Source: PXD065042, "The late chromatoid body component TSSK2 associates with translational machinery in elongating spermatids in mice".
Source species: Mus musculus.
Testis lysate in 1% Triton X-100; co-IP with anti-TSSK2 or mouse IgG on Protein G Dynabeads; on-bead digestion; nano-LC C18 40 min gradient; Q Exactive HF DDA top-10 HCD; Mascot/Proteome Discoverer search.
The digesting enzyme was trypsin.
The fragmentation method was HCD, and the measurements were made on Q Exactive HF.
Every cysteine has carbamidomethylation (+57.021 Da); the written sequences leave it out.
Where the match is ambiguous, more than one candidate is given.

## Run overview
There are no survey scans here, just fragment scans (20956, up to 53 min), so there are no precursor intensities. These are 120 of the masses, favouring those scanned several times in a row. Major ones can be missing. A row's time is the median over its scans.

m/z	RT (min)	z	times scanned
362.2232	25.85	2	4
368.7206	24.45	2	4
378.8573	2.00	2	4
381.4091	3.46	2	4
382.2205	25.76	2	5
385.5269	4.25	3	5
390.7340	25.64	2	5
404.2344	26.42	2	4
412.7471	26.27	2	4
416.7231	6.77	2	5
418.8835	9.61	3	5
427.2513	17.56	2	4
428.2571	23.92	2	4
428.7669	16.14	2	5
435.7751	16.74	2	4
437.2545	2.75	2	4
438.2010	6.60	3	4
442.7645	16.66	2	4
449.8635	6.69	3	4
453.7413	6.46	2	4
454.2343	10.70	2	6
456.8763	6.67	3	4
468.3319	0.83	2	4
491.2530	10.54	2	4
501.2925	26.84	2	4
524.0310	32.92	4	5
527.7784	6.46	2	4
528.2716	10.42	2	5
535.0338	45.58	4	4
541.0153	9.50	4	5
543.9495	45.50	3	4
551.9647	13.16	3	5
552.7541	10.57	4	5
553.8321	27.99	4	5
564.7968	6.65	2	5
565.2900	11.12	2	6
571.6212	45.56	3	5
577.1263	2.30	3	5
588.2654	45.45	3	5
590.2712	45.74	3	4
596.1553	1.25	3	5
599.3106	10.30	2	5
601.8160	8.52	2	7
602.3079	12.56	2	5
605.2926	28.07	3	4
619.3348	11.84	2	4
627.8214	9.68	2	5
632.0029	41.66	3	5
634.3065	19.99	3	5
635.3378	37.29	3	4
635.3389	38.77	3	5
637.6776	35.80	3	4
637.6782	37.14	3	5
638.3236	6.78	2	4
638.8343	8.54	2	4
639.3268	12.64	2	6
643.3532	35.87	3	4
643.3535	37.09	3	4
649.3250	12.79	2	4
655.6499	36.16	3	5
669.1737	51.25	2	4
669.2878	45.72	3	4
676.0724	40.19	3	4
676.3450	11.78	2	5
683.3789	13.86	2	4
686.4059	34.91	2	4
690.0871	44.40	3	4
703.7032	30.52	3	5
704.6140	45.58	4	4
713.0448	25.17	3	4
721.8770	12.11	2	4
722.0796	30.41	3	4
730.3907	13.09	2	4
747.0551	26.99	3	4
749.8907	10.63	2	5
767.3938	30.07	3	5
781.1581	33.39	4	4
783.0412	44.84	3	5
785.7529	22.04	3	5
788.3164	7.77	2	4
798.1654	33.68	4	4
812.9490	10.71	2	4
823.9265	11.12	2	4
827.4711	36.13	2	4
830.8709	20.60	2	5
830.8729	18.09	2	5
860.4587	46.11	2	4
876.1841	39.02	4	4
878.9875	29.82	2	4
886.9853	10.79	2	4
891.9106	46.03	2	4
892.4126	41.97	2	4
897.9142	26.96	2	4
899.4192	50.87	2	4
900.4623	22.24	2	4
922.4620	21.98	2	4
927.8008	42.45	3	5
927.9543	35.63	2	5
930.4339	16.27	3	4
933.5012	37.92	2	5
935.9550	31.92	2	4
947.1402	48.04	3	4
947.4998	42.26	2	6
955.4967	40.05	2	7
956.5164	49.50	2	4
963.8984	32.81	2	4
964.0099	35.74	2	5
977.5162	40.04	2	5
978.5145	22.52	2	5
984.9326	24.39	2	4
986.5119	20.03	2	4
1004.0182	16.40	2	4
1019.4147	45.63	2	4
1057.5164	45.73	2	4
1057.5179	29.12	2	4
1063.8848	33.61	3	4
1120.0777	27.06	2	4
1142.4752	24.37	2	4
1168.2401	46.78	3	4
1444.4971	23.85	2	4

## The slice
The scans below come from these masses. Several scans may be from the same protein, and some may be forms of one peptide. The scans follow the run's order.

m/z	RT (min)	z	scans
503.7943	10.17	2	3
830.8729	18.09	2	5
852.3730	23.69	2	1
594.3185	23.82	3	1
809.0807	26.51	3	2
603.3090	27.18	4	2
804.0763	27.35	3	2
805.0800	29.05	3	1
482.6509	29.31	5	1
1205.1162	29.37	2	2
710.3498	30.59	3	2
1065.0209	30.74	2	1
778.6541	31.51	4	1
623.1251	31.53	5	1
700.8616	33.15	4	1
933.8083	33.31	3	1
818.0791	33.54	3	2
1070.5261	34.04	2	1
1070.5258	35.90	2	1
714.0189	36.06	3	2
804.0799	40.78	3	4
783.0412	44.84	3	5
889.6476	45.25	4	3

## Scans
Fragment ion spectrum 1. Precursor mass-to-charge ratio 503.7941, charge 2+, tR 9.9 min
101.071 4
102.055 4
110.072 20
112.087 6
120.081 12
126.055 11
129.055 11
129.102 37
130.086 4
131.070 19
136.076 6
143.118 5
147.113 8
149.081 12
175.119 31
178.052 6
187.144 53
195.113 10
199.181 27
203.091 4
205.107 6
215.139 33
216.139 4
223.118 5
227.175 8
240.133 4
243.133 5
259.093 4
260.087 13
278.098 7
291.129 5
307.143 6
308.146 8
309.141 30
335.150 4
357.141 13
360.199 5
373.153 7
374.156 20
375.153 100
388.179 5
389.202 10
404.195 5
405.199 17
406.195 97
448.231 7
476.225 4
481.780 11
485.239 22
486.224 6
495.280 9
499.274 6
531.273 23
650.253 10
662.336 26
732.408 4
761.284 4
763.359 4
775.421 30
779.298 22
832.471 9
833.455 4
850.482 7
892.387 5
Suggested sequence: TLIYRANR
Confidence: 0.80
Other candidates: TLLYRANR (confidence 0.10)
Annotated peaks (first sequence):
112.087  R-NH3 immonium
136.076  Y immonium
175.119  y1
187.144  a2
215.139  b2
360.199  y3
495.280  p-NH3 2+
499.274  y4-NH3
662.336  y5-NH3
775.421  y6-NH3
832.471  b7

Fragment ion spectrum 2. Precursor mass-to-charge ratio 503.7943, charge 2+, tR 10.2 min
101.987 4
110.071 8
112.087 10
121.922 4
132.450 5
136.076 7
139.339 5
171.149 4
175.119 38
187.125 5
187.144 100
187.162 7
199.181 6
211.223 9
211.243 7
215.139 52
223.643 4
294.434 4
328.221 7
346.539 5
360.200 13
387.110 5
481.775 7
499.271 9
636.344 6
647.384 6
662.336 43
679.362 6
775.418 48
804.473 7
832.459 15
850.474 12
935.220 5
Suggested sequence: TLIYRANR
Confidence: 0.80
Other candidates: TLLYRANR (confidence 0.10)
Annotated peaks (first sequence):
112.087  R-NH3 immonium
136.076  Y immonium
175.119  y1
187.144  a2
215.139  b2
328.221  b3
360.200  y3
499.271  y4-NH3
647.384  b5
662.336  y5-NH3
679.362  y5
775.418  y6-NH3
804.473  a7
832.459  b7

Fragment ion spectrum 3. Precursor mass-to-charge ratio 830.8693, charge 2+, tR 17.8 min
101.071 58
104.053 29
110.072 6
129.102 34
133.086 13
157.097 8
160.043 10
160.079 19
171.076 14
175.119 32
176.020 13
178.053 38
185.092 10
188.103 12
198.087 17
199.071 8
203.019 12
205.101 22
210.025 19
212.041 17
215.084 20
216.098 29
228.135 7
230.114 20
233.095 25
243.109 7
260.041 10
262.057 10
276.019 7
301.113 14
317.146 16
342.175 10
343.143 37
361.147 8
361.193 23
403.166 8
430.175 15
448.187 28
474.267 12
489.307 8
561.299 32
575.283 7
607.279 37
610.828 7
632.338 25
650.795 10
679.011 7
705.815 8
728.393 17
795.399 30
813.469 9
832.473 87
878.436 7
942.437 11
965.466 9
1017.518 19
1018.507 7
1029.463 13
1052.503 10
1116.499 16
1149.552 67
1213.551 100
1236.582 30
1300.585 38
Suggested sequence: MTQSPSSM[Oxidation]YASLGER
Confidence: 0.99
Other candidates: none
Annotated peaks:
101.071  Q immonium
104.053  M immonium
157.097  int(SP-CO)
175.119  y1
185.092  int(SP)
188.103  int(QS-CO)
198.087  int(QS-H2O)
205.101  a2
215.084  b2-H2O
216.098  int(QS)
230.114  int(TQ)
233.095  b2
317.146  int(TQS)
343.143  b3-H2O
430.175  b4-H2O
448.187  b4
474.267  y4
561.299  y5
575.283  y11-CH4SO 2+
607.279  y11 2+
632.338  y6
650.795  y12 2+
705.815  y13-H2O 2+
795.399  y7
878.436  y8-CH4SO
942.437  y8
965.466  y9-CH4SO
1029.463  y9
1052.503  y10-CH4SO
1116.499  y10
1149.552  y11-CH4SO
1213.551  y11
1236.582  y12-CH4SO
1300.585  y12

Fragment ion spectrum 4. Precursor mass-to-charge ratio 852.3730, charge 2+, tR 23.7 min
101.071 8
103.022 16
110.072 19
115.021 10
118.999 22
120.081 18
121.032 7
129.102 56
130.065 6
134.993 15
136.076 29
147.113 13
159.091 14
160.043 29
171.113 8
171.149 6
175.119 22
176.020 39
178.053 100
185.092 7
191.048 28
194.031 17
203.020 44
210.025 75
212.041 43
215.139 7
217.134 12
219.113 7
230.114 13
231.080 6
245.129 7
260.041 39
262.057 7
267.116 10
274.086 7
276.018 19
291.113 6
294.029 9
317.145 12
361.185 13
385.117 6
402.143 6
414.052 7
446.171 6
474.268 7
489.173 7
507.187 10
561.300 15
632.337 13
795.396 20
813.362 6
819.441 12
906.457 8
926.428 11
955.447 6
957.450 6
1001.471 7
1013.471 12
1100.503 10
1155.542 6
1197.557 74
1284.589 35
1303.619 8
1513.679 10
Relative to scan 3, the neutral mass is about 43.01 Da heavier. Shared peaks include that scan's y1, y4, y5, y6 and y7.
Suggested sequence: [Carbamyl]-M[Oxidation]TQSPSSMYASLGER
Confidence: 0.90
Other candidates: none
Annotated peaks:
101.071  Q immonium
136.076  Y immonium
175.119  y1
191.048  b1
274.086  b2-H2O
317.145  int(TQS)
361.185  y3
402.143  b3-H2O
474.268  y4
489.173  b4-H2O
507.187  b4
561.300  y5
632.337  y6
795.396  y7
1013.471  y9
1100.503  y10
1197.557  y11
1284.589  y12

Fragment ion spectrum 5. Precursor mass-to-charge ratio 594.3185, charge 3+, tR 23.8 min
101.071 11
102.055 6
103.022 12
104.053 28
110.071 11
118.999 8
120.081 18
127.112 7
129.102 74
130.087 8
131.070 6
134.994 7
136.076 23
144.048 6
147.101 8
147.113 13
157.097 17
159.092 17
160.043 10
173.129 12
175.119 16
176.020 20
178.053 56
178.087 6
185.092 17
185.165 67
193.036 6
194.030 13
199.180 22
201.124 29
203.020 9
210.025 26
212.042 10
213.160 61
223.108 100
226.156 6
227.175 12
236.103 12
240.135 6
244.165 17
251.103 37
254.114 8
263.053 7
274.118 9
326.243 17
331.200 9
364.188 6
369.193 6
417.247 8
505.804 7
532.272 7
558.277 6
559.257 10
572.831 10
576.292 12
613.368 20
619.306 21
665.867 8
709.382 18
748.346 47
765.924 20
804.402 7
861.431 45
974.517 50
Suggested sequence: SYLSWFQQKPGKSPK
Confidence: 0.99
Other candidates: none
Annotated peaks:
101.071  Q immonium
120.081  F immonium
129.102  y1-H2O
130.087  y1-NH3
136.076  Y immonium
147.113  y1
157.097  y3-H2O 2+
159.092  W immonium
223.108  a2
226.156  y2-H2O
244.165  y2
251.103  b2
331.200  y3
364.188  b3
572.831  y10 2+
613.368  y6
665.867  y11 2+
709.382  y12 2+
765.924  y13 2+

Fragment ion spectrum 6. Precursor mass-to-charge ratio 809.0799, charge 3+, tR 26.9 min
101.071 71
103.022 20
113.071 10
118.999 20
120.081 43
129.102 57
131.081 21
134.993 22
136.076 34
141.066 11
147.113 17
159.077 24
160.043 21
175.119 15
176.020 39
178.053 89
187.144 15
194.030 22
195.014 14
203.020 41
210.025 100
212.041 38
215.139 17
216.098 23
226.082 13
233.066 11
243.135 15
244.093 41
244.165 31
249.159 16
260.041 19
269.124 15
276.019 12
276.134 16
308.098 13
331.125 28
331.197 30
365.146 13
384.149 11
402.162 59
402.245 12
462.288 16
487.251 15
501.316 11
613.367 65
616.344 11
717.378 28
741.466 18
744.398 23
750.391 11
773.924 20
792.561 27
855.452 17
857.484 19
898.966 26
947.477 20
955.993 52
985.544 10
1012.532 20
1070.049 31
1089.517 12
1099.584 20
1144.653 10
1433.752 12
Relative to scan 5, the neutral mass is about 644.28 Da heavier. Shared peaks include scan 5's y1, y2, y3 and y6.
Suggested sequence: ASQDINSYLSW[Oxidation]FQQKPGKSPK
Confidence: 0.75
Other candidates: none
Annotated peaks:
101.071  Q immonium
120.081  F immonium
129.102  y1-H2O
131.081  a2
136.076  Y immonium
141.066  b2-H2O
147.113  y1
159.077  b2
244.165  y2
269.124  b3-H2O
331.125  int(SQD)
331.197  y3
365.146  int(NSY)
384.149  b4-H2O
402.162  b4
613.367  y6
717.378  y12 2+
741.466  y7
773.924  y13 2+
855.452  y14 2+
898.966  y15 2+
947.477  y16-NH3 2+
955.993  y16 2+
1012.532  y17 2+
1070.049  y18 2+
1144.653  y10
1433.752  y12

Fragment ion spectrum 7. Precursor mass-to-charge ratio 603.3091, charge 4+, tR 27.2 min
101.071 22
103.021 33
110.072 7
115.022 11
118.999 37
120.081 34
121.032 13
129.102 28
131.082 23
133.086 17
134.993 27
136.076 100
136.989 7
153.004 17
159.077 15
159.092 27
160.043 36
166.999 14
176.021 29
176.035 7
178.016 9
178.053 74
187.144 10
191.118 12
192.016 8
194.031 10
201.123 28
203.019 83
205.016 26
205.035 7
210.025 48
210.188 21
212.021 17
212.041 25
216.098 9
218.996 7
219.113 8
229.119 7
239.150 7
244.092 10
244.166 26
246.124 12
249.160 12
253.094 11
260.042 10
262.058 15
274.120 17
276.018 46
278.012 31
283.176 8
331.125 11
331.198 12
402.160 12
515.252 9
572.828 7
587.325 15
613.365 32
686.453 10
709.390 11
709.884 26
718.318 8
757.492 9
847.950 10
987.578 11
Suggested sequence: ASQDINSYLSWFQQKPGKSPK at M+1
Confidence: 0.35
Other candidates: ASQDIN[Deamidated]SYLSWFQQKPGKSPK (confidence 0.30); ASQDINSYLSWFQ[Deamidated]QKPGKSPK (confidence 0.05); ASQDINSYLSWFQQ[Deamidated]KPGKSPK (confidence 0.05)
Annotated peaks (first sequence):
101.071  Q immonium
120.081  F immonium
129.102  y1-H2O
131.082  a2
136.076  Y immonium
159.077  b2
159.092  W immonium
244.166  y2
283.176  int(KPG)
331.125  int(SQD)
331.198  y3
402.160  b4
515.252  b5
572.828  y10 2+
613.365  y6
709.390  y12 2+

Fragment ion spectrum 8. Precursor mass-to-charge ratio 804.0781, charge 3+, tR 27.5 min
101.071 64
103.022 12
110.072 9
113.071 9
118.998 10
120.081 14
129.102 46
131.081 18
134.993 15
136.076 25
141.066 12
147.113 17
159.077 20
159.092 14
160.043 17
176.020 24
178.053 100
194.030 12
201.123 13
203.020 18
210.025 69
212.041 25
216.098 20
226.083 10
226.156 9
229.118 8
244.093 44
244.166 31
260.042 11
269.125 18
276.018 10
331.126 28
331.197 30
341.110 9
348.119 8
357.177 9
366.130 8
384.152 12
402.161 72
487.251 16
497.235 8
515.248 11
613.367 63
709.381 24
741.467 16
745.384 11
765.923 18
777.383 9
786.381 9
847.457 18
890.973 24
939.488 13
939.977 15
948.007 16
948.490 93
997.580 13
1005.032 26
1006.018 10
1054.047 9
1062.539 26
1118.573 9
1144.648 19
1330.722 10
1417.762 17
Compared with scan 5, this peptide measures about 629.28 Da heavier. The peaks in common include that scan's y1, y2, y3, y6, y12 2+ and y13 2+.
Suggested sequence: ASQDIN[Deamidated]SYLSWFQQKPGKSPK
Confidence: 0.95
Other candidates: ASQDINSYLSWFQQKPGKSPK at M+1 (confidence 0.05)
Annotated peaks (first sequence):
101.071  Q immonium
120.081  F immonium
129.102  y1-H2O
131.081  a2
136.076  Y immonium
141.066  b2-H2O
147.113  y1
159.077  b2
159.092  W immonium
201.123  int(LS)
216.098  int(SQ)
226.156  y2-H2O
229.118  int(DI)
244.093  int(QD)
244.166  y2
269.125  b3-H2O
331.126  int(SQD)
331.197  y3
348.119  int(N[Deamidated]SY-H2O)
357.177  int(QDI)
366.130  int(N[Deamidated]SY)
384.152  b4-H2O
402.161  b4
487.251  a5
497.235  b5-H2O
515.248  b5
613.367  y6
709.381  y12 2+
741.467  y7
765.923  y13 2+
847.457  y14 2+
890.973  y15 2+
939.488  y16-H2O 2+
939.977  y16-NH3 2+
948.490  y16 2+
997.580  y9
1005.032  y17 2+
1062.539  y18 2+
1144.648  y10
1330.722  y11
1417.762  y12

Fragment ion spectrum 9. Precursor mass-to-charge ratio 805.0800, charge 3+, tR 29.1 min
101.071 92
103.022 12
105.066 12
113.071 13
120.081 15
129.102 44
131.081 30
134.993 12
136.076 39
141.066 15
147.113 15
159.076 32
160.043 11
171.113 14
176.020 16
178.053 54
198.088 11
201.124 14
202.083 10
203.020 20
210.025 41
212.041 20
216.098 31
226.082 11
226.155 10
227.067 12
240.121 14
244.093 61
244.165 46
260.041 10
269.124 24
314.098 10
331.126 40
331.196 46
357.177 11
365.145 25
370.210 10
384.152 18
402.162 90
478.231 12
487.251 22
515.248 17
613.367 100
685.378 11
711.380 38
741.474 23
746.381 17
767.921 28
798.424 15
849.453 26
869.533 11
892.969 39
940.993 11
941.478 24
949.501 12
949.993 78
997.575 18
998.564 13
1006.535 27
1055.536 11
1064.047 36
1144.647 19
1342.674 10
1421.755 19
Relative to scan 8, this peptide measures about 3.01 Da heavier. Recurring here: scan 8's b4, b5, y1, y2, y3, y6, y9 and y10. Moved by the same mass, divided by the ion's charge: that scan's y16 2+ to 949.993, y17 2+ to 1006.535, y18 2+ to 1064.047.
Suggested sequence: ASQDINSYLSW[Trp->Kynurenin]FQQKPGKSPK
Confidence: 0.90
Other candidates: none
Annotated peaks:
101.071  Q immonium
120.081  F immonium
129.102  y1-H2O
131.081  a2
136.076  Y immonium
141.066  b2-H2O
147.113  y1
159.076  b2
198.088  int(SQ-H2O)
201.124  int(LS)
202.083  int(NS)
216.098  int(SQ)
226.155  y2-H2O
244.093  int(QD)
244.165  y2
269.124  b3-H2O
331.126  int(SQD)
331.196  y3
357.177  int(QDI)
365.145  int(NSY)
370.210  int(PGKS)
384.152  b4-H2O
402.162  b4
478.231  int(INSY)
487.251  a5
515.248  b5
613.367  y6
711.380  y12 2+
767.921  y13 2+
849.453  y14 2+
892.969  y15 2+
940.993  y16-H2O 2+
941.478  y16-NH3 2+
949.993  y16 2+
997.575  y9
1006.535  y17 2+
1055.536  y18-NH3 2+
1064.047  y18 2+
1144.647  y10
1421.755  y12

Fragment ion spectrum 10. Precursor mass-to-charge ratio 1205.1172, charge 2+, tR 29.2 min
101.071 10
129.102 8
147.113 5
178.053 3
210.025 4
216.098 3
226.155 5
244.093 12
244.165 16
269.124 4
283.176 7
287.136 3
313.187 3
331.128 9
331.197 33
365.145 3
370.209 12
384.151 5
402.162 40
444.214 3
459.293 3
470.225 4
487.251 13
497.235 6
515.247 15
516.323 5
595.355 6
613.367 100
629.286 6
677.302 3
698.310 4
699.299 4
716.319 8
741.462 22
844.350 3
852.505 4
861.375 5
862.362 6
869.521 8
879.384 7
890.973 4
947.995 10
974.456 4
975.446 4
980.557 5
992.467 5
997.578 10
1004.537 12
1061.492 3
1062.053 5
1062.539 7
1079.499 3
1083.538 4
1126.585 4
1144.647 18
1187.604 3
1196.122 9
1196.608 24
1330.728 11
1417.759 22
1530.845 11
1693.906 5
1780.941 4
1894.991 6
Relative to scan 8, this peptide measures about 0.99 Da lighter. Recurring here: that scan's y3, y6, y7, y9, y10, y11, y12 and y15 2+. Shifted by that mass, divided by the ion's charge: that scan's y16 2+ to 947.995, y17 2+ to 1004.537, y18 2+ to 1062.053.
Suggested sequence: ASQDINSYLSWFQQKPGKSPK
Confidence: 0.99
Other candidates: none
Annotated peaks:
101.071  Q immonium
129.102  y1-H2O
147.113  y1
216.098  int(SQ)
226.155  y2-H2O
244.093  int(QD)
244.165  y2
269.124  b3-H2O
283.176  int(KPG)
287.136  b3
313.187  y3-H2O
331.197  y3
365.145  int(NSY)
370.209  int(PGKS)
384.151  b4-H2O
402.162  b4
459.293  y4
487.251  a5
497.235  b5-H2O
515.247  b5
595.355  y6-H2O
613.367  y6
629.286  b6
698.310  b7-H2O
699.299  b7-NH3
716.319  b7
741.462  y7
861.375  b8-H2O
862.362  b8-NH3
869.521  y8
879.384  b8
890.973  y15 2+
947.995  y16 2+
974.456  b9-H2O
975.446  b9-NH3
980.557  y9-NH3
992.467  b9
997.578  y9
1004.537  y17 2+
1061.492  b10-H2O
1062.053  y18 2+
1079.499  b10
1083.538  b19 2+
1144.647  y10
1196.608  p-NH3 2+
1330.728  y11
1417.759  y12
1530.845  y13
1693.906  y14
1780.941  y15
1894.991  y16

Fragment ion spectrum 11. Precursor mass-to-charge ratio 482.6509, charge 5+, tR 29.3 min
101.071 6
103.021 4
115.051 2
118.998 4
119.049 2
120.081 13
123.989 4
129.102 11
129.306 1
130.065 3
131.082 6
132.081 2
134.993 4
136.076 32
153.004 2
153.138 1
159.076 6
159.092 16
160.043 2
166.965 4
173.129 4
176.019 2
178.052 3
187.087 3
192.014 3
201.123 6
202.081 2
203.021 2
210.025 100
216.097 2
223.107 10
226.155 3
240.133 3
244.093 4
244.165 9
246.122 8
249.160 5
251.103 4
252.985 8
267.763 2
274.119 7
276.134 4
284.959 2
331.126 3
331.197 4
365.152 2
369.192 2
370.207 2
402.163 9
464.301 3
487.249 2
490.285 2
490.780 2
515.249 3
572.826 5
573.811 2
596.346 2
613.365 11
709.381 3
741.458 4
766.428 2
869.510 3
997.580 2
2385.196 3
The same neutral mass as scan 10, in a different charge state and at about the same time. Recurring here: that scan's b4, b5, y2, y3, y6, y7, y8 and y9.
Suggested sequence: ASQDINSYLSWFQQKPGKSPK
Confidence: 0.99
Other candidates: none
Annotated peaks:
101.071  Q immonium
120.081  F immonium
129.102  y1-H2O
131.082  a2
136.076  Y immonium
159.076  b2
159.092  W immonium
226.155  y2-H2O
244.165  y2
331.126  int(SQD)
331.197  y3
370.207  int(PGKS)
402.163  b4
487.249  a5
490.285  y9-H2O 2+
490.780  y9-NH3 2+
515.249  b5
572.826  y10 2+
596.346  y6-NH3
613.365  y6
709.381  y12 2+
741.458  y7
869.510  y8
997.580  y9

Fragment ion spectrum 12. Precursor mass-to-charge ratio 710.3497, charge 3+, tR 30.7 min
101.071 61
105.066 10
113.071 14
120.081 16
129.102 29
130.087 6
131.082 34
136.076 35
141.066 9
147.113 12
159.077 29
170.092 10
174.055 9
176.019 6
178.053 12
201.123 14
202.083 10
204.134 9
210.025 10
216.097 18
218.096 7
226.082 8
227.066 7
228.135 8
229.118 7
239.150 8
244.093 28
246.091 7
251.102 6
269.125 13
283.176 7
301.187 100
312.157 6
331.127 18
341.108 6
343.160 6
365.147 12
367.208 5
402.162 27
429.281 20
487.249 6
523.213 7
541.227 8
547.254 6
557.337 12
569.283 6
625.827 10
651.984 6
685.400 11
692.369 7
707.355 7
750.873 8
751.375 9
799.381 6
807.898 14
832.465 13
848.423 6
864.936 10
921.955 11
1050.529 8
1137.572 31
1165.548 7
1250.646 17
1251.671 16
Against scan 11, this peptide measures about 280.19 Da lighter. Shared peaks include scan 11's b2 and b4. Moved by the same mass, divided by the ion's charge: that scan's y12 2+ to 569.283 (y9 2+ here).
Suggested sequence: ASQDINSYLSW[Dioxidation]FQQKPGK
Confidence: 0.90
Other candidates: none
Annotated peaks:
101.071  Q immonium
120.081  F immonium
129.102  y1-H2O
130.087  y1-NH3
131.082  a2
136.076  Y immonium
141.066  b2-H2O
147.113  y1
159.077  b2
201.123  int(LS)
202.083  int(NS)
204.134  y2
216.097  int(SQ)
228.135  int(IN)
229.118  int(DI)
244.093  int(QD)
251.102  int(SY)
269.125  b3-H2O
283.176  y3-H2O
301.187  y3
343.160  int(DIN)
365.147  int(NSY)
402.162  b4
429.281  y4
557.337  y5
569.283  y9 2+
625.827  y10 2+
685.400  y6
707.355  y11 2+
750.873  y12 2+
751.375  y12 2+ 13C
799.381  y13-NH3 2+
807.898  y13 2+
832.465  y7
921.955  y15 2+
1050.529  y8
1137.572  y9
1250.646  y10

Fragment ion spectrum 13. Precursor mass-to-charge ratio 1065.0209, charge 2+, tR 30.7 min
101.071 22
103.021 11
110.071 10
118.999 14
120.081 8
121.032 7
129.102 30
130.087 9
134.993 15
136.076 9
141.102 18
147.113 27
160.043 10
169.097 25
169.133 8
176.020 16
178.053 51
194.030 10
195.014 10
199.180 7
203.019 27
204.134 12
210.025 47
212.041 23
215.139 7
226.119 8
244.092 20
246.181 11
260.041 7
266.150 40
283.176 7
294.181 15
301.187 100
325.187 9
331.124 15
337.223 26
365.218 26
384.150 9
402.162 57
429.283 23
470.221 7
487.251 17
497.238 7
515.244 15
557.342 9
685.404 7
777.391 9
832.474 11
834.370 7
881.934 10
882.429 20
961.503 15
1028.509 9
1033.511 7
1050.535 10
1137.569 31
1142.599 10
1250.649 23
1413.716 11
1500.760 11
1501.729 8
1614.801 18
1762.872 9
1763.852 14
Same neutral mass as scan 12, at another charge and at about the same time. Recurring here: that scan's y3, y4, y5, y6, y7, y8, y9 and y10.
Suggested sequence: ASQDINSYLSW[Dioxidation]FQQKPGK
Confidence: 0.90
Other candidates: none
Annotated peaks:
101.071  Q immonium
120.081  F immonium
129.102  y1-H2O
130.087  y1-NH3
136.076  Y immonium
147.113  y1
204.134  y2
283.176  y3-H2O
301.187  y3
331.124  int(SQD)
384.150  b4-H2O
402.162  b4
429.283  y4
487.251  a5
497.238  b5-H2O
515.244  b5
557.342  y5
685.404  y6
832.474  y7
1033.511  y8-NH3
1050.535  y8
1137.569  y9
1250.649  y10
1413.716  y11
1500.760  y12
1614.801  y13

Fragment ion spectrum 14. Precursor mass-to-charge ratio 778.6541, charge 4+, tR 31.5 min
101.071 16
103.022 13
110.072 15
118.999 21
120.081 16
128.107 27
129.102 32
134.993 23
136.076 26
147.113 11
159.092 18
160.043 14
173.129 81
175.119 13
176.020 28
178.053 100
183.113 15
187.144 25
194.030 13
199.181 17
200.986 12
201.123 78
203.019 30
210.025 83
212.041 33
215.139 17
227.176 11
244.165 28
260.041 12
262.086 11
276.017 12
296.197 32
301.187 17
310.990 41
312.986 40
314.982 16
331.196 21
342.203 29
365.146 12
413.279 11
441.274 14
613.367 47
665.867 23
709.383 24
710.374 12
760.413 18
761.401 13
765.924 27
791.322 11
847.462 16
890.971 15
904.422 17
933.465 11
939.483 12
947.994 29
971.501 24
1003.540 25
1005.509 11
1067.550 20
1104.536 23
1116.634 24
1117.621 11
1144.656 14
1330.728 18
Against scan 10, the neutral mass is about 702.37 Da heavier. Recurring here: that scan's y1, y2, y3, y6, y10, y11, y15 2+ and y16 2+. Moved by the same mass: scan 10's b4 to 1104.536 (b10 here).
Suggested sequence: VTITCKASQDINSYLSWFQQKPGKSPK
Confidence: 0.99
Other candidates: none
Annotated peaks:
101.071  Q immonium
120.081  F immonium
129.102  y1-H2O
136.076  Y immonium
147.113  y1
159.092  W immonium
173.129  a2
183.113  b2-H2O
187.144  int(TI-CO)
201.123  b2
215.139  int(TI)
244.165  y2
262.086  int(TC)
296.197  b3-H2O
331.196  y3
365.146  int(NSY)
613.367  y6
665.867  y11 2+
709.383  y12 2+
765.924  y13 2+
847.462  y14 2+
890.971  y15 2+
933.465  y24 3+
939.483  y16-NH3 2+
947.994  y16 2+
971.501  b9-H2O
1104.536  b10
1144.656  y10
1330.728  y11

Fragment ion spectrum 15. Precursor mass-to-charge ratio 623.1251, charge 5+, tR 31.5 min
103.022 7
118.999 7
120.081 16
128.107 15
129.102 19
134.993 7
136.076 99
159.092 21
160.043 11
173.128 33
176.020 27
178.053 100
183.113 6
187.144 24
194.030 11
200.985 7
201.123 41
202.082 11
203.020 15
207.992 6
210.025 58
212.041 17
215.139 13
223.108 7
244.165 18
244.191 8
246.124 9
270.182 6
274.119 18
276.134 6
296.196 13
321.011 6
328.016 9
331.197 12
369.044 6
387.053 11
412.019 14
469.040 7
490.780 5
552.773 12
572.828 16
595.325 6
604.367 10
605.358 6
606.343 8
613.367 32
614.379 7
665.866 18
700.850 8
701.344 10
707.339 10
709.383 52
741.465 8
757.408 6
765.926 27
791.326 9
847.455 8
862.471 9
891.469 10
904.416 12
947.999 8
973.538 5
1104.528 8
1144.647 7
The same neutral mass as scan 14, at another charge and at about the same time. Recurring here: that scan's y3, y6, y10, y11 2+, y12 2+, y13 2+, y14 2+ and y16 2+.
Suggested sequence: VTITCKASQDINSYLSWFQQKPGKSPK
Confidence: 0.90
Other candidates: none
Annotated peaks:
120.081  F immonium
129.102  y1-H2O
136.076  Y immonium
159.092  W immonium
173.128  a2
183.113  b2-H2O
187.144  int(TI-CO)
201.123  b2
202.082  int(NS)
215.139  int(TI)
244.165  y2
246.124  int(SW-CO)
274.119  int(SW)
276.134  int(FQ)
296.196  b3-H2O
331.197  y3
490.780  y9-NH3 2+
552.773  b10 2+
572.828  y10 2+
613.367  y6
665.866  y11 2+
700.850  b13-H2O 2+
701.344  b13-NH3 2+
709.383  y12 2+
741.465  y7
757.408  y13-NH3 2+
765.926  y13 2+
847.455  y14 2+
947.999  y16 2+
1104.528  b10
1144.647  y10

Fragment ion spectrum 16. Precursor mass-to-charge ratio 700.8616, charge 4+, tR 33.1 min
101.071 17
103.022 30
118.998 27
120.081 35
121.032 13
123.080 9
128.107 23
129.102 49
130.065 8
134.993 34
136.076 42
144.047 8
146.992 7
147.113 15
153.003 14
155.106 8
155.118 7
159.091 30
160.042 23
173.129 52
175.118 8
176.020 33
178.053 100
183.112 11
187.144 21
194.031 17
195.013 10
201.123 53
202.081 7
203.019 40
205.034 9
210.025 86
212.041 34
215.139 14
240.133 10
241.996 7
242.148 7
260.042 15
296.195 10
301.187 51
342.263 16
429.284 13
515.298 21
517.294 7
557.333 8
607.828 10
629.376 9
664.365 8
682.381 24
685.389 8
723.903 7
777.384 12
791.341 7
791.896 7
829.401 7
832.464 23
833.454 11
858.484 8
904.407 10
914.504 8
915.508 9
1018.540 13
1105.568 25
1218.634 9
Suggested sequence: VTITCKASQDINSYLSWFQQKPGK at M+1
Confidence: 0.90
Other candidates: none
Annotated peaks:
101.071  Q immonium
120.081  F immonium
129.102  y1-H2O
136.076  Y immonium
147.113  y1
159.091  W immonium
173.129  a2
183.112  b2-H2O
201.123  b2
296.195  b3-H2O
301.187  y3
429.284  y4
557.333  y5
685.389  y6
791.896  y13 2+
829.401  y21 3+
832.464  y7
1018.540  y8
1105.568  y9
1218.634  y10

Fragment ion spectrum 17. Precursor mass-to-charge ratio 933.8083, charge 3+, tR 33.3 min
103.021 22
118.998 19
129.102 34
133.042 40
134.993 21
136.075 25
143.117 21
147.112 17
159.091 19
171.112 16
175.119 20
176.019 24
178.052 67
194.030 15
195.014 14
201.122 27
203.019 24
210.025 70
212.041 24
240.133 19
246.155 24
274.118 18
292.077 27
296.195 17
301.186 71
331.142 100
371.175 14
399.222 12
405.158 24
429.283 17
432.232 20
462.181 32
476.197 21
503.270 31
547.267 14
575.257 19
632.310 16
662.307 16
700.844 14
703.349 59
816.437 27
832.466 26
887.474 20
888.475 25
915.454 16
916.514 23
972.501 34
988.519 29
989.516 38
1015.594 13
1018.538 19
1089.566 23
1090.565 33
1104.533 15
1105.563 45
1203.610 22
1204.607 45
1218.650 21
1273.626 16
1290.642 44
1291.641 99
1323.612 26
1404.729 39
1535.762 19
Relative to scan 14, the neutral mass is about 312.18 Da lighter. Recurring here: scan 14's b2, b10 and y1. Moved by the same mass: scan 14's y6 to 301.186 (y3 here), y10 to 832.466 (y7 here), y11 to 1018.538 (y8 here).
Suggested sequence: VTITCKASQDINSYLSWFQQKPGK
Confidence: 0.90
Other candidates: none
Annotated peaks:
129.102  y1-H2O
133.042  C(cam) immonium
136.075  Y immonium
147.112  y1
159.091  W immonium
201.122  b2
296.195  b3-H2O
301.186  y3
429.283  y4
700.844  b13-H2O 2+
832.466  y7
989.516  b9
1018.538  y8
1104.533  b10
1105.563  y9
1218.650  y10
1291.641  y22-NH3 2+
Likely also present: AVCMLSNTTAIAEAWAR, charge 2, m/z 932.96; its peaks: b2 171.112, y1 175.119, y2 246.155, b3 331.142, y3 432.232, b4 462.181, y4 503.270, y5 632.310, y6 703.349, y7 816.437, y8 887.474, y9 988.519, y10 1089.566, y11 1203.610, y12 1290.642

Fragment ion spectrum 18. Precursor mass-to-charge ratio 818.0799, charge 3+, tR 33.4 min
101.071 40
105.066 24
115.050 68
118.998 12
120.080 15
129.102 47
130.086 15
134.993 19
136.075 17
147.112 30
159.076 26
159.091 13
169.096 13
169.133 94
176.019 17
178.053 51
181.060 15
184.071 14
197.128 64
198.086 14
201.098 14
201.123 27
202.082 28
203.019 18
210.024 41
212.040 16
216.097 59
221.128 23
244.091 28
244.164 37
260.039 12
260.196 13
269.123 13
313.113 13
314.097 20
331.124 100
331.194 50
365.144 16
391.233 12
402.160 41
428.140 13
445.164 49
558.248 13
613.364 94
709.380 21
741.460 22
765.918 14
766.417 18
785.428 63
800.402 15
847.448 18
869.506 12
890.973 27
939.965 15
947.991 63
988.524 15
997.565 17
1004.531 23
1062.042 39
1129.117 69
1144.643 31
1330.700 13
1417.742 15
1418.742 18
Against scan 10, this peptide measures about 43.00 Da heavier. Recurring here: scan 10's y9, y10, y11, y12, y15 2+, y16 2+, y17 2+ and y18 2+. Shifted by that mass: that scan's b4 to 445.164, b5 to 558.248.
Suggested sequence: [Carbamyl]-ASQDINSYLSWFQQKPGKSPK
Confidence: 0.85
Other candidates: none
Annotated peaks:
101.071  Q immonium
115.050  b1
120.080  F immonium
129.102  y1-H2O
130.086  y1-NH3
136.075  Y immonium
147.112  y1
159.091  W immonium
184.071  b2-H2O
198.086  int(SQ-H2O)
201.123  int(LS)
202.082  b2
216.097  int(SQ)
244.091  int(QD)
244.164  y2
313.113  b3-NH3
331.124  int(SQD)
331.194  y3
365.144  int(NSY)
428.140  b4-NH3
445.164  b4
558.248  b5
613.364  y6
709.380  y12 2+
741.460  y7
765.918  y13 2+
766.417  y13 2+ 13C
847.448  y14 2+
869.506  y8
890.973  y15 2+
947.991  y16 2+
997.565  y9
1004.531  y17 2+
1062.042  y18 2+
1144.643  y10
1330.700  y11
1417.742  y12
1418.742  y12 13C

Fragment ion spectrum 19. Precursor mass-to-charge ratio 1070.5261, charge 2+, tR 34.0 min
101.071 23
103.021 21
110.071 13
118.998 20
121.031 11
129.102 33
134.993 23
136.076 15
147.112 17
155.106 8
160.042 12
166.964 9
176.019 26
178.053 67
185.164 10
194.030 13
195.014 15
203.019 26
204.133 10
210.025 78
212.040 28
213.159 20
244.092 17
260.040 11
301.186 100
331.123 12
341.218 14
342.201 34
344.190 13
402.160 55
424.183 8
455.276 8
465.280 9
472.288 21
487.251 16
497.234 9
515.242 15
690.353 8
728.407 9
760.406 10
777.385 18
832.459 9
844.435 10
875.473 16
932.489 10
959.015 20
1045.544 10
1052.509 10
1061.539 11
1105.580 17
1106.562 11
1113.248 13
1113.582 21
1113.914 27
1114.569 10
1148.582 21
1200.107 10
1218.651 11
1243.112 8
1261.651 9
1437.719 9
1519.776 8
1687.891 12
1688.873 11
Compared with scan 12, the neutral mass is about 11.01 Da heavier. The peaks in common include that scan's b4, y1, y2 and y3. Moved by the same mass: that scan's y8 to 1061.539, y9 to 1148.582, y10 to 1261.651.
Suggested sequence: ASQDINSYLSWFQQK[Carbamyl]PGK
Confidence: 0.90
Other candidates: none
Annotated peaks:
101.071  Q immonium
129.102  y1-H2O
136.076  Y immonium
147.112  y1
204.133  y2
301.186  y3
331.123  int(SQD)
402.160  b4
472.288  y4
487.251  a5
497.234  b5-H2O
515.242  b5
728.407  y6
875.473  y7
1061.539  y8
1148.582  y9
1261.651  y10

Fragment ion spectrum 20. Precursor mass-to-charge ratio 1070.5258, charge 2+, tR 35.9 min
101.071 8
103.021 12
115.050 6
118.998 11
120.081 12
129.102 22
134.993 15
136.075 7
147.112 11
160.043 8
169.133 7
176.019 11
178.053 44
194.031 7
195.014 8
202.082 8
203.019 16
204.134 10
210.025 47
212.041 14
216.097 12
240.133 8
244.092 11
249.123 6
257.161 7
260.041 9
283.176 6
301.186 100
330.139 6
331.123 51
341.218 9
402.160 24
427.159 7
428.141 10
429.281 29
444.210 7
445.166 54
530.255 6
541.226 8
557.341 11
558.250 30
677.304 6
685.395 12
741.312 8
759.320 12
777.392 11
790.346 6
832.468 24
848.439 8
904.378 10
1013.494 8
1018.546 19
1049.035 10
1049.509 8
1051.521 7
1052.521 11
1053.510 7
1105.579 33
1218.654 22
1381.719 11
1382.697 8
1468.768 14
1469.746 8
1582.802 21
The same precursor as scan 19, but 2 min later. A modification may sit on another residue here, which would move the fragments between the two sites. Shared peaks include scan 19's y1, y2 and y3.
Suggested sequence: [Carbamyl]-ASQDINSYLSWFQQKPGK
Confidence: 0.85
Other candidates: none
Annotated peaks:
101.071  Q immonium
115.050  b1
120.081  F immonium
129.102  y1-H2O
136.075  Y immonium
147.112  y1
202.082  b2
204.134  y2
216.097  int(SQ)
244.092  int(QD)
257.161  int(QK)
283.176  y3-H2O
301.186  y3
330.139  b3
331.123  int(SQD)
427.159  b4-H2O
428.141  b4-NH3
429.281  y4
444.210  int(SQDI)
445.166  b4
530.255  a5
541.226  b5-NH3
557.341  y5
558.250  b5
685.395  y6
741.312  b7-H2O
759.320  b7
832.468  y7
848.439  y14 2+
904.378  b8-H2O
1013.494  y17 2+
1018.546  y8
1105.579  y9
1218.654  y10
1381.719  y11
1468.768  y12
1582.802  y13

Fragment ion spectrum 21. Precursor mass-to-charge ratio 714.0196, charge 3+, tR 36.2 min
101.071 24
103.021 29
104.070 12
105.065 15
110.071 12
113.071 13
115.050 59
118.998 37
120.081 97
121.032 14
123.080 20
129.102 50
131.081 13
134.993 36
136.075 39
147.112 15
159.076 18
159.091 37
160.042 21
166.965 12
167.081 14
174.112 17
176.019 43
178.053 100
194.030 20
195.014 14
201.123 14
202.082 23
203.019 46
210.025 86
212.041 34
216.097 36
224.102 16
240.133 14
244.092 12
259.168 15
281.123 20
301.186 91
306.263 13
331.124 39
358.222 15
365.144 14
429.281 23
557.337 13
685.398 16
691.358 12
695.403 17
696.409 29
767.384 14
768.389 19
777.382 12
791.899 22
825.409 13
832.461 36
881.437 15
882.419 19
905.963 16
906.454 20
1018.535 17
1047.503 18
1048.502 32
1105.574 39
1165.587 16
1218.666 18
Same neutral mass as scan 20, at another charge and at about the same time. Shared peaks include that scan's y3, y4, y5, y6, y7, y8, y9 and y10.
Suggested sequence: [Carbamyl]-ASQDINSYLSWFQQKPGK
Confidence: 0.75
Other candidates: none
Annotated peaks:
101.071  Q immonium
115.050  b1
120.081  F immonium
129.102  y1-H2O
136.075  Y immonium
147.112  y1
159.091  W immonium
202.082  b2
301.186  y3
331.124  int(SQD)
365.144  int(NSY)
429.281  y4
557.337  y5
685.398  y6
691.358  y11 2+
791.899  y13 2+
832.461  y7
905.963  y15 2+
1018.535  y8
1105.574  y9
1218.666  y10

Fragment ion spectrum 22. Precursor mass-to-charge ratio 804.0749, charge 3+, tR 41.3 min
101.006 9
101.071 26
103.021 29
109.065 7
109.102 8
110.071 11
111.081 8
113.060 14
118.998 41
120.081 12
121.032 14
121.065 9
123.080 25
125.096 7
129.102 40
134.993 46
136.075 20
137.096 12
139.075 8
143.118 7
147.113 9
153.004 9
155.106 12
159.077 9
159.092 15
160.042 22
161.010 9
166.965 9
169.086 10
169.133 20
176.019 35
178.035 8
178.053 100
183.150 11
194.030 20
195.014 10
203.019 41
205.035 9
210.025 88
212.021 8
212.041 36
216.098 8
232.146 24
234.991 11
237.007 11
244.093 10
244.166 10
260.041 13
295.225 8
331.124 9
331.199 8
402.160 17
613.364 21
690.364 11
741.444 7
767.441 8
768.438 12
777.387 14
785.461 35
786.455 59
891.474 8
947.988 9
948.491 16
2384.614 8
Suggested sequence: ASQDINSYLSWFQ[Deamidated]QKPGKSPK
Confidence: 0.35
Other candidates: ASQDINSYLSWFQQ[Deamidated]KPGKSPK (confidence 0.30); ASQDIN[Deamidated]SYLSWFQQKPGKSPK (confidence 0.15)
Annotated peaks (first sequence):
101.071  Q immonium
120.081  F immonium
129.102  y1-H2O
136.075  Y immonium
147.113  y1
159.077  b2
159.092  W immonium
244.166  y2
331.199  y3
402.160  b4
613.364  y6
891.474  y15 2+
948.491  y16 2+

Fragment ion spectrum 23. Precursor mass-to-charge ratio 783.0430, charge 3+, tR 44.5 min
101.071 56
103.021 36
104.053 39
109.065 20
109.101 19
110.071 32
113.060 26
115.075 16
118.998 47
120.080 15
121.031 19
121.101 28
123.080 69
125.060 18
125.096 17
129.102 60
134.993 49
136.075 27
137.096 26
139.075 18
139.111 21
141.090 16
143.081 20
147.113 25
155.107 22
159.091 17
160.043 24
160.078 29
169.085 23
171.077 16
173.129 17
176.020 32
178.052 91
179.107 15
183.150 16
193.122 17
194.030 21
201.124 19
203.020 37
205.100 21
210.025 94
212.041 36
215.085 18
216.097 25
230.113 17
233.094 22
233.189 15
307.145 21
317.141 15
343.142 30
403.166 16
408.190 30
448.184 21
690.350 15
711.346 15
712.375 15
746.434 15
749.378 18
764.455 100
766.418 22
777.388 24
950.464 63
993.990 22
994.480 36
Compared with scan 3, the neutral mass is about 686.38 Da heavier. The peaks in common include that scan's b2 and b4. Moved by the same mass, divided by the ion's charge: that scan's y11 2+ to 950.464 (y17 2+ here), y12 2+ to 993.990 (y18 2+ here).
Suggested sequence: MTQSPSSMYASLGERVTITCK
Confidence: 0.90
Other candidates: none
Annotated peaks:
101.071  Q immonium
104.053  M immonium
129.102  y1-H2O
136.075  Y immonium
147.113  y1
205.100  a2
215.085  b2-H2O
233.094  b2
307.145  y2
343.142  b3-H2O
408.190  y3
448.184  b4
749.378  y13 2+
950.464  y17 2+
993.990  y18 2+

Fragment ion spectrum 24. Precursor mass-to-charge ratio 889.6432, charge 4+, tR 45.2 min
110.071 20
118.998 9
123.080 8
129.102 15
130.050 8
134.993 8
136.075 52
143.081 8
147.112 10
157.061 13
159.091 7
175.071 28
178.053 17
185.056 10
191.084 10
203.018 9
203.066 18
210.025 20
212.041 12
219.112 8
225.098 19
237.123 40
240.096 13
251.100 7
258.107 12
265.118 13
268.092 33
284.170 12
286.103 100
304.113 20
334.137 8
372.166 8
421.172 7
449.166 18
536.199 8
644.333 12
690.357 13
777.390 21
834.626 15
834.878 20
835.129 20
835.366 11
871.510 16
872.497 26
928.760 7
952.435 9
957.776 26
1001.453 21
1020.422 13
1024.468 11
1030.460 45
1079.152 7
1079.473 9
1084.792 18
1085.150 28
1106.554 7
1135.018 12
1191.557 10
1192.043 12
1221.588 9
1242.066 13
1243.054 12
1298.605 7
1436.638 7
Suggested sequence: DSTYSMSSTLTLTKDEYERHNSYTCEATHK
Confidence: 0.90
Other candidates: none
Annotated peaks:
110.071  H immonium
129.102  y1-H2O
136.075  Y immonium
147.112  y1
175.071  a2
185.056  b2-H2O
203.066  b2
237.123  int(TY-CO)
251.100  int(YS)
265.118  int(TY)
284.170  y2
286.103  b3-H2O
304.113  b3
449.166  b4-H2O
536.199  b5-H2O
928.760  y23 3+
957.776  y24 3+
1001.453  y25 3+
1020.422  y16 2+
1030.460  y26 3+
1242.066  y20 2+
1298.605  y21 2+

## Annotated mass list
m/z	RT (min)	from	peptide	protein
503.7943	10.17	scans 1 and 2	TLIYRANR (I or L uncertain)	Anti-colorectal carcinoma light chain (Q7TS98)
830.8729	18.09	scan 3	MTQSPSSM[Oxidation]YASLGER	Anti-colorectal carcinoma light chain (Q7TS98)
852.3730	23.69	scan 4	[Carbamyl]-M[Oxidation]TQSPSSMYASLGER	Anti-colorectal carcinoma light chain (Q7TS98)
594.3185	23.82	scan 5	SYLSWFQQKPGKSPK	Anti-colorectal carcinoma light chain (Q7TS98)
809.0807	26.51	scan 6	ASQDINSYLSW[Oxidation]FQQKPGKSPK (uncertain)	Anti-colorectal carcinoma light chain (Q7TS98), if the peptide is right
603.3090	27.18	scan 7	ASQDINSYLSWFQQKPGKSPK at M+1 (only a guess)	Anti-colorectal carcinoma light chain (Q7TS98), if the peptide is right
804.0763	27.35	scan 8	ASQDIN[Deamidated]SYLSWFQQKPGKSPK	Anti-colorectal carcinoma light chain (Q7TS98)
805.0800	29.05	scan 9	ASQDINSYLSW[Trp->Kynurenin]FQQKPGKSPK	Anti-colorectal carcinoma light chain (Q7TS98)
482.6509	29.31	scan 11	ASQDINSYLSWFQQKPGKSPK	Anti-colorectal carcinoma light chain (Q7TS98)
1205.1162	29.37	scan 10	ASQDINSYLSWFQQKPGKSPK	Anti-colorectal carcinoma light chain (Q7TS98)
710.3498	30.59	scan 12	ASQDINSYLSW[Dioxidation]FQQKPGK	Anti-colorectal carcinoma light chain (Q7TS98)
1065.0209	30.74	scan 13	ASQDINSYLSW[Dioxidation]FQQKPGK	Anti-colorectal carcinoma light chain (Q7TS98)
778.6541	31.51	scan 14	VTITCKASQDINSYLSWFQQKPGKSPK	Anti-colorectal carcinoma light chain (Q7TS98)
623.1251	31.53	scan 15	VTITCKASQDINSYLSWFQQKPGKSPK	Anti-colorectal carcinoma light chain (Q7TS98)
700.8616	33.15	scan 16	VTITCKASQDINSYLSWFQQKPGK at M+1	Anti-colorectal carcinoma light chain (Q7TS98)
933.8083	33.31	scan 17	VTITCKASQDINSYLSWFQQKPGK	Anti-colorectal carcinoma light chain (Q7TS98)
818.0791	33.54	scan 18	[Carbamyl]-ASQDINSYLSWFQQKPGKSPK	Anti-colorectal carcinoma light chain (Q7TS98)
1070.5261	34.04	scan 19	ASQDINSYLSWFQQK[Carbamyl]PGK	Anti-colorectal carcinoma light chain (Q7TS98)
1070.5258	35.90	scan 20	[Carbamyl]-ASQDINSYLSWFQQKPGK	Anti-colorectal carcinoma light chain (Q7TS98)
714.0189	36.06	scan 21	[Carbamyl]-ASQDINSYLSWFQQKPGK (uncertain)	Anti-colorectal carcinoma light chain (Q7TS98), if the peptide is right
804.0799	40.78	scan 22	ASQDINSYLSWFQ[Deamidated]QKPGKSPK (site uncertain)	Anti-colorectal carcinoma light chain (Q7TS98)
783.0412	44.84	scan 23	MTQSPSSMYASLGERVTITCK	Anti-colorectal carcinoma light chain (Q7TS98)
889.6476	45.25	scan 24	DSTYSMSSTLTLTKDEYERHNSYTCEATHK	Anti-colorectal carcinoma light chain (Q7TS98)

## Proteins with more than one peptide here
- Scans 1, 2, 3, 4, 5, 8, 9, 10, 11, 12, 13, 14, 15, 16, 17, 18, 19, 20, 22, 23 and 24: 9 peptides of Anti-colorectal carcinoma light chain (Q7TS98). These scans cover residues 26-75 and 192-221 of its 236 residues. Scans 6, 7 and 21 may belong here too.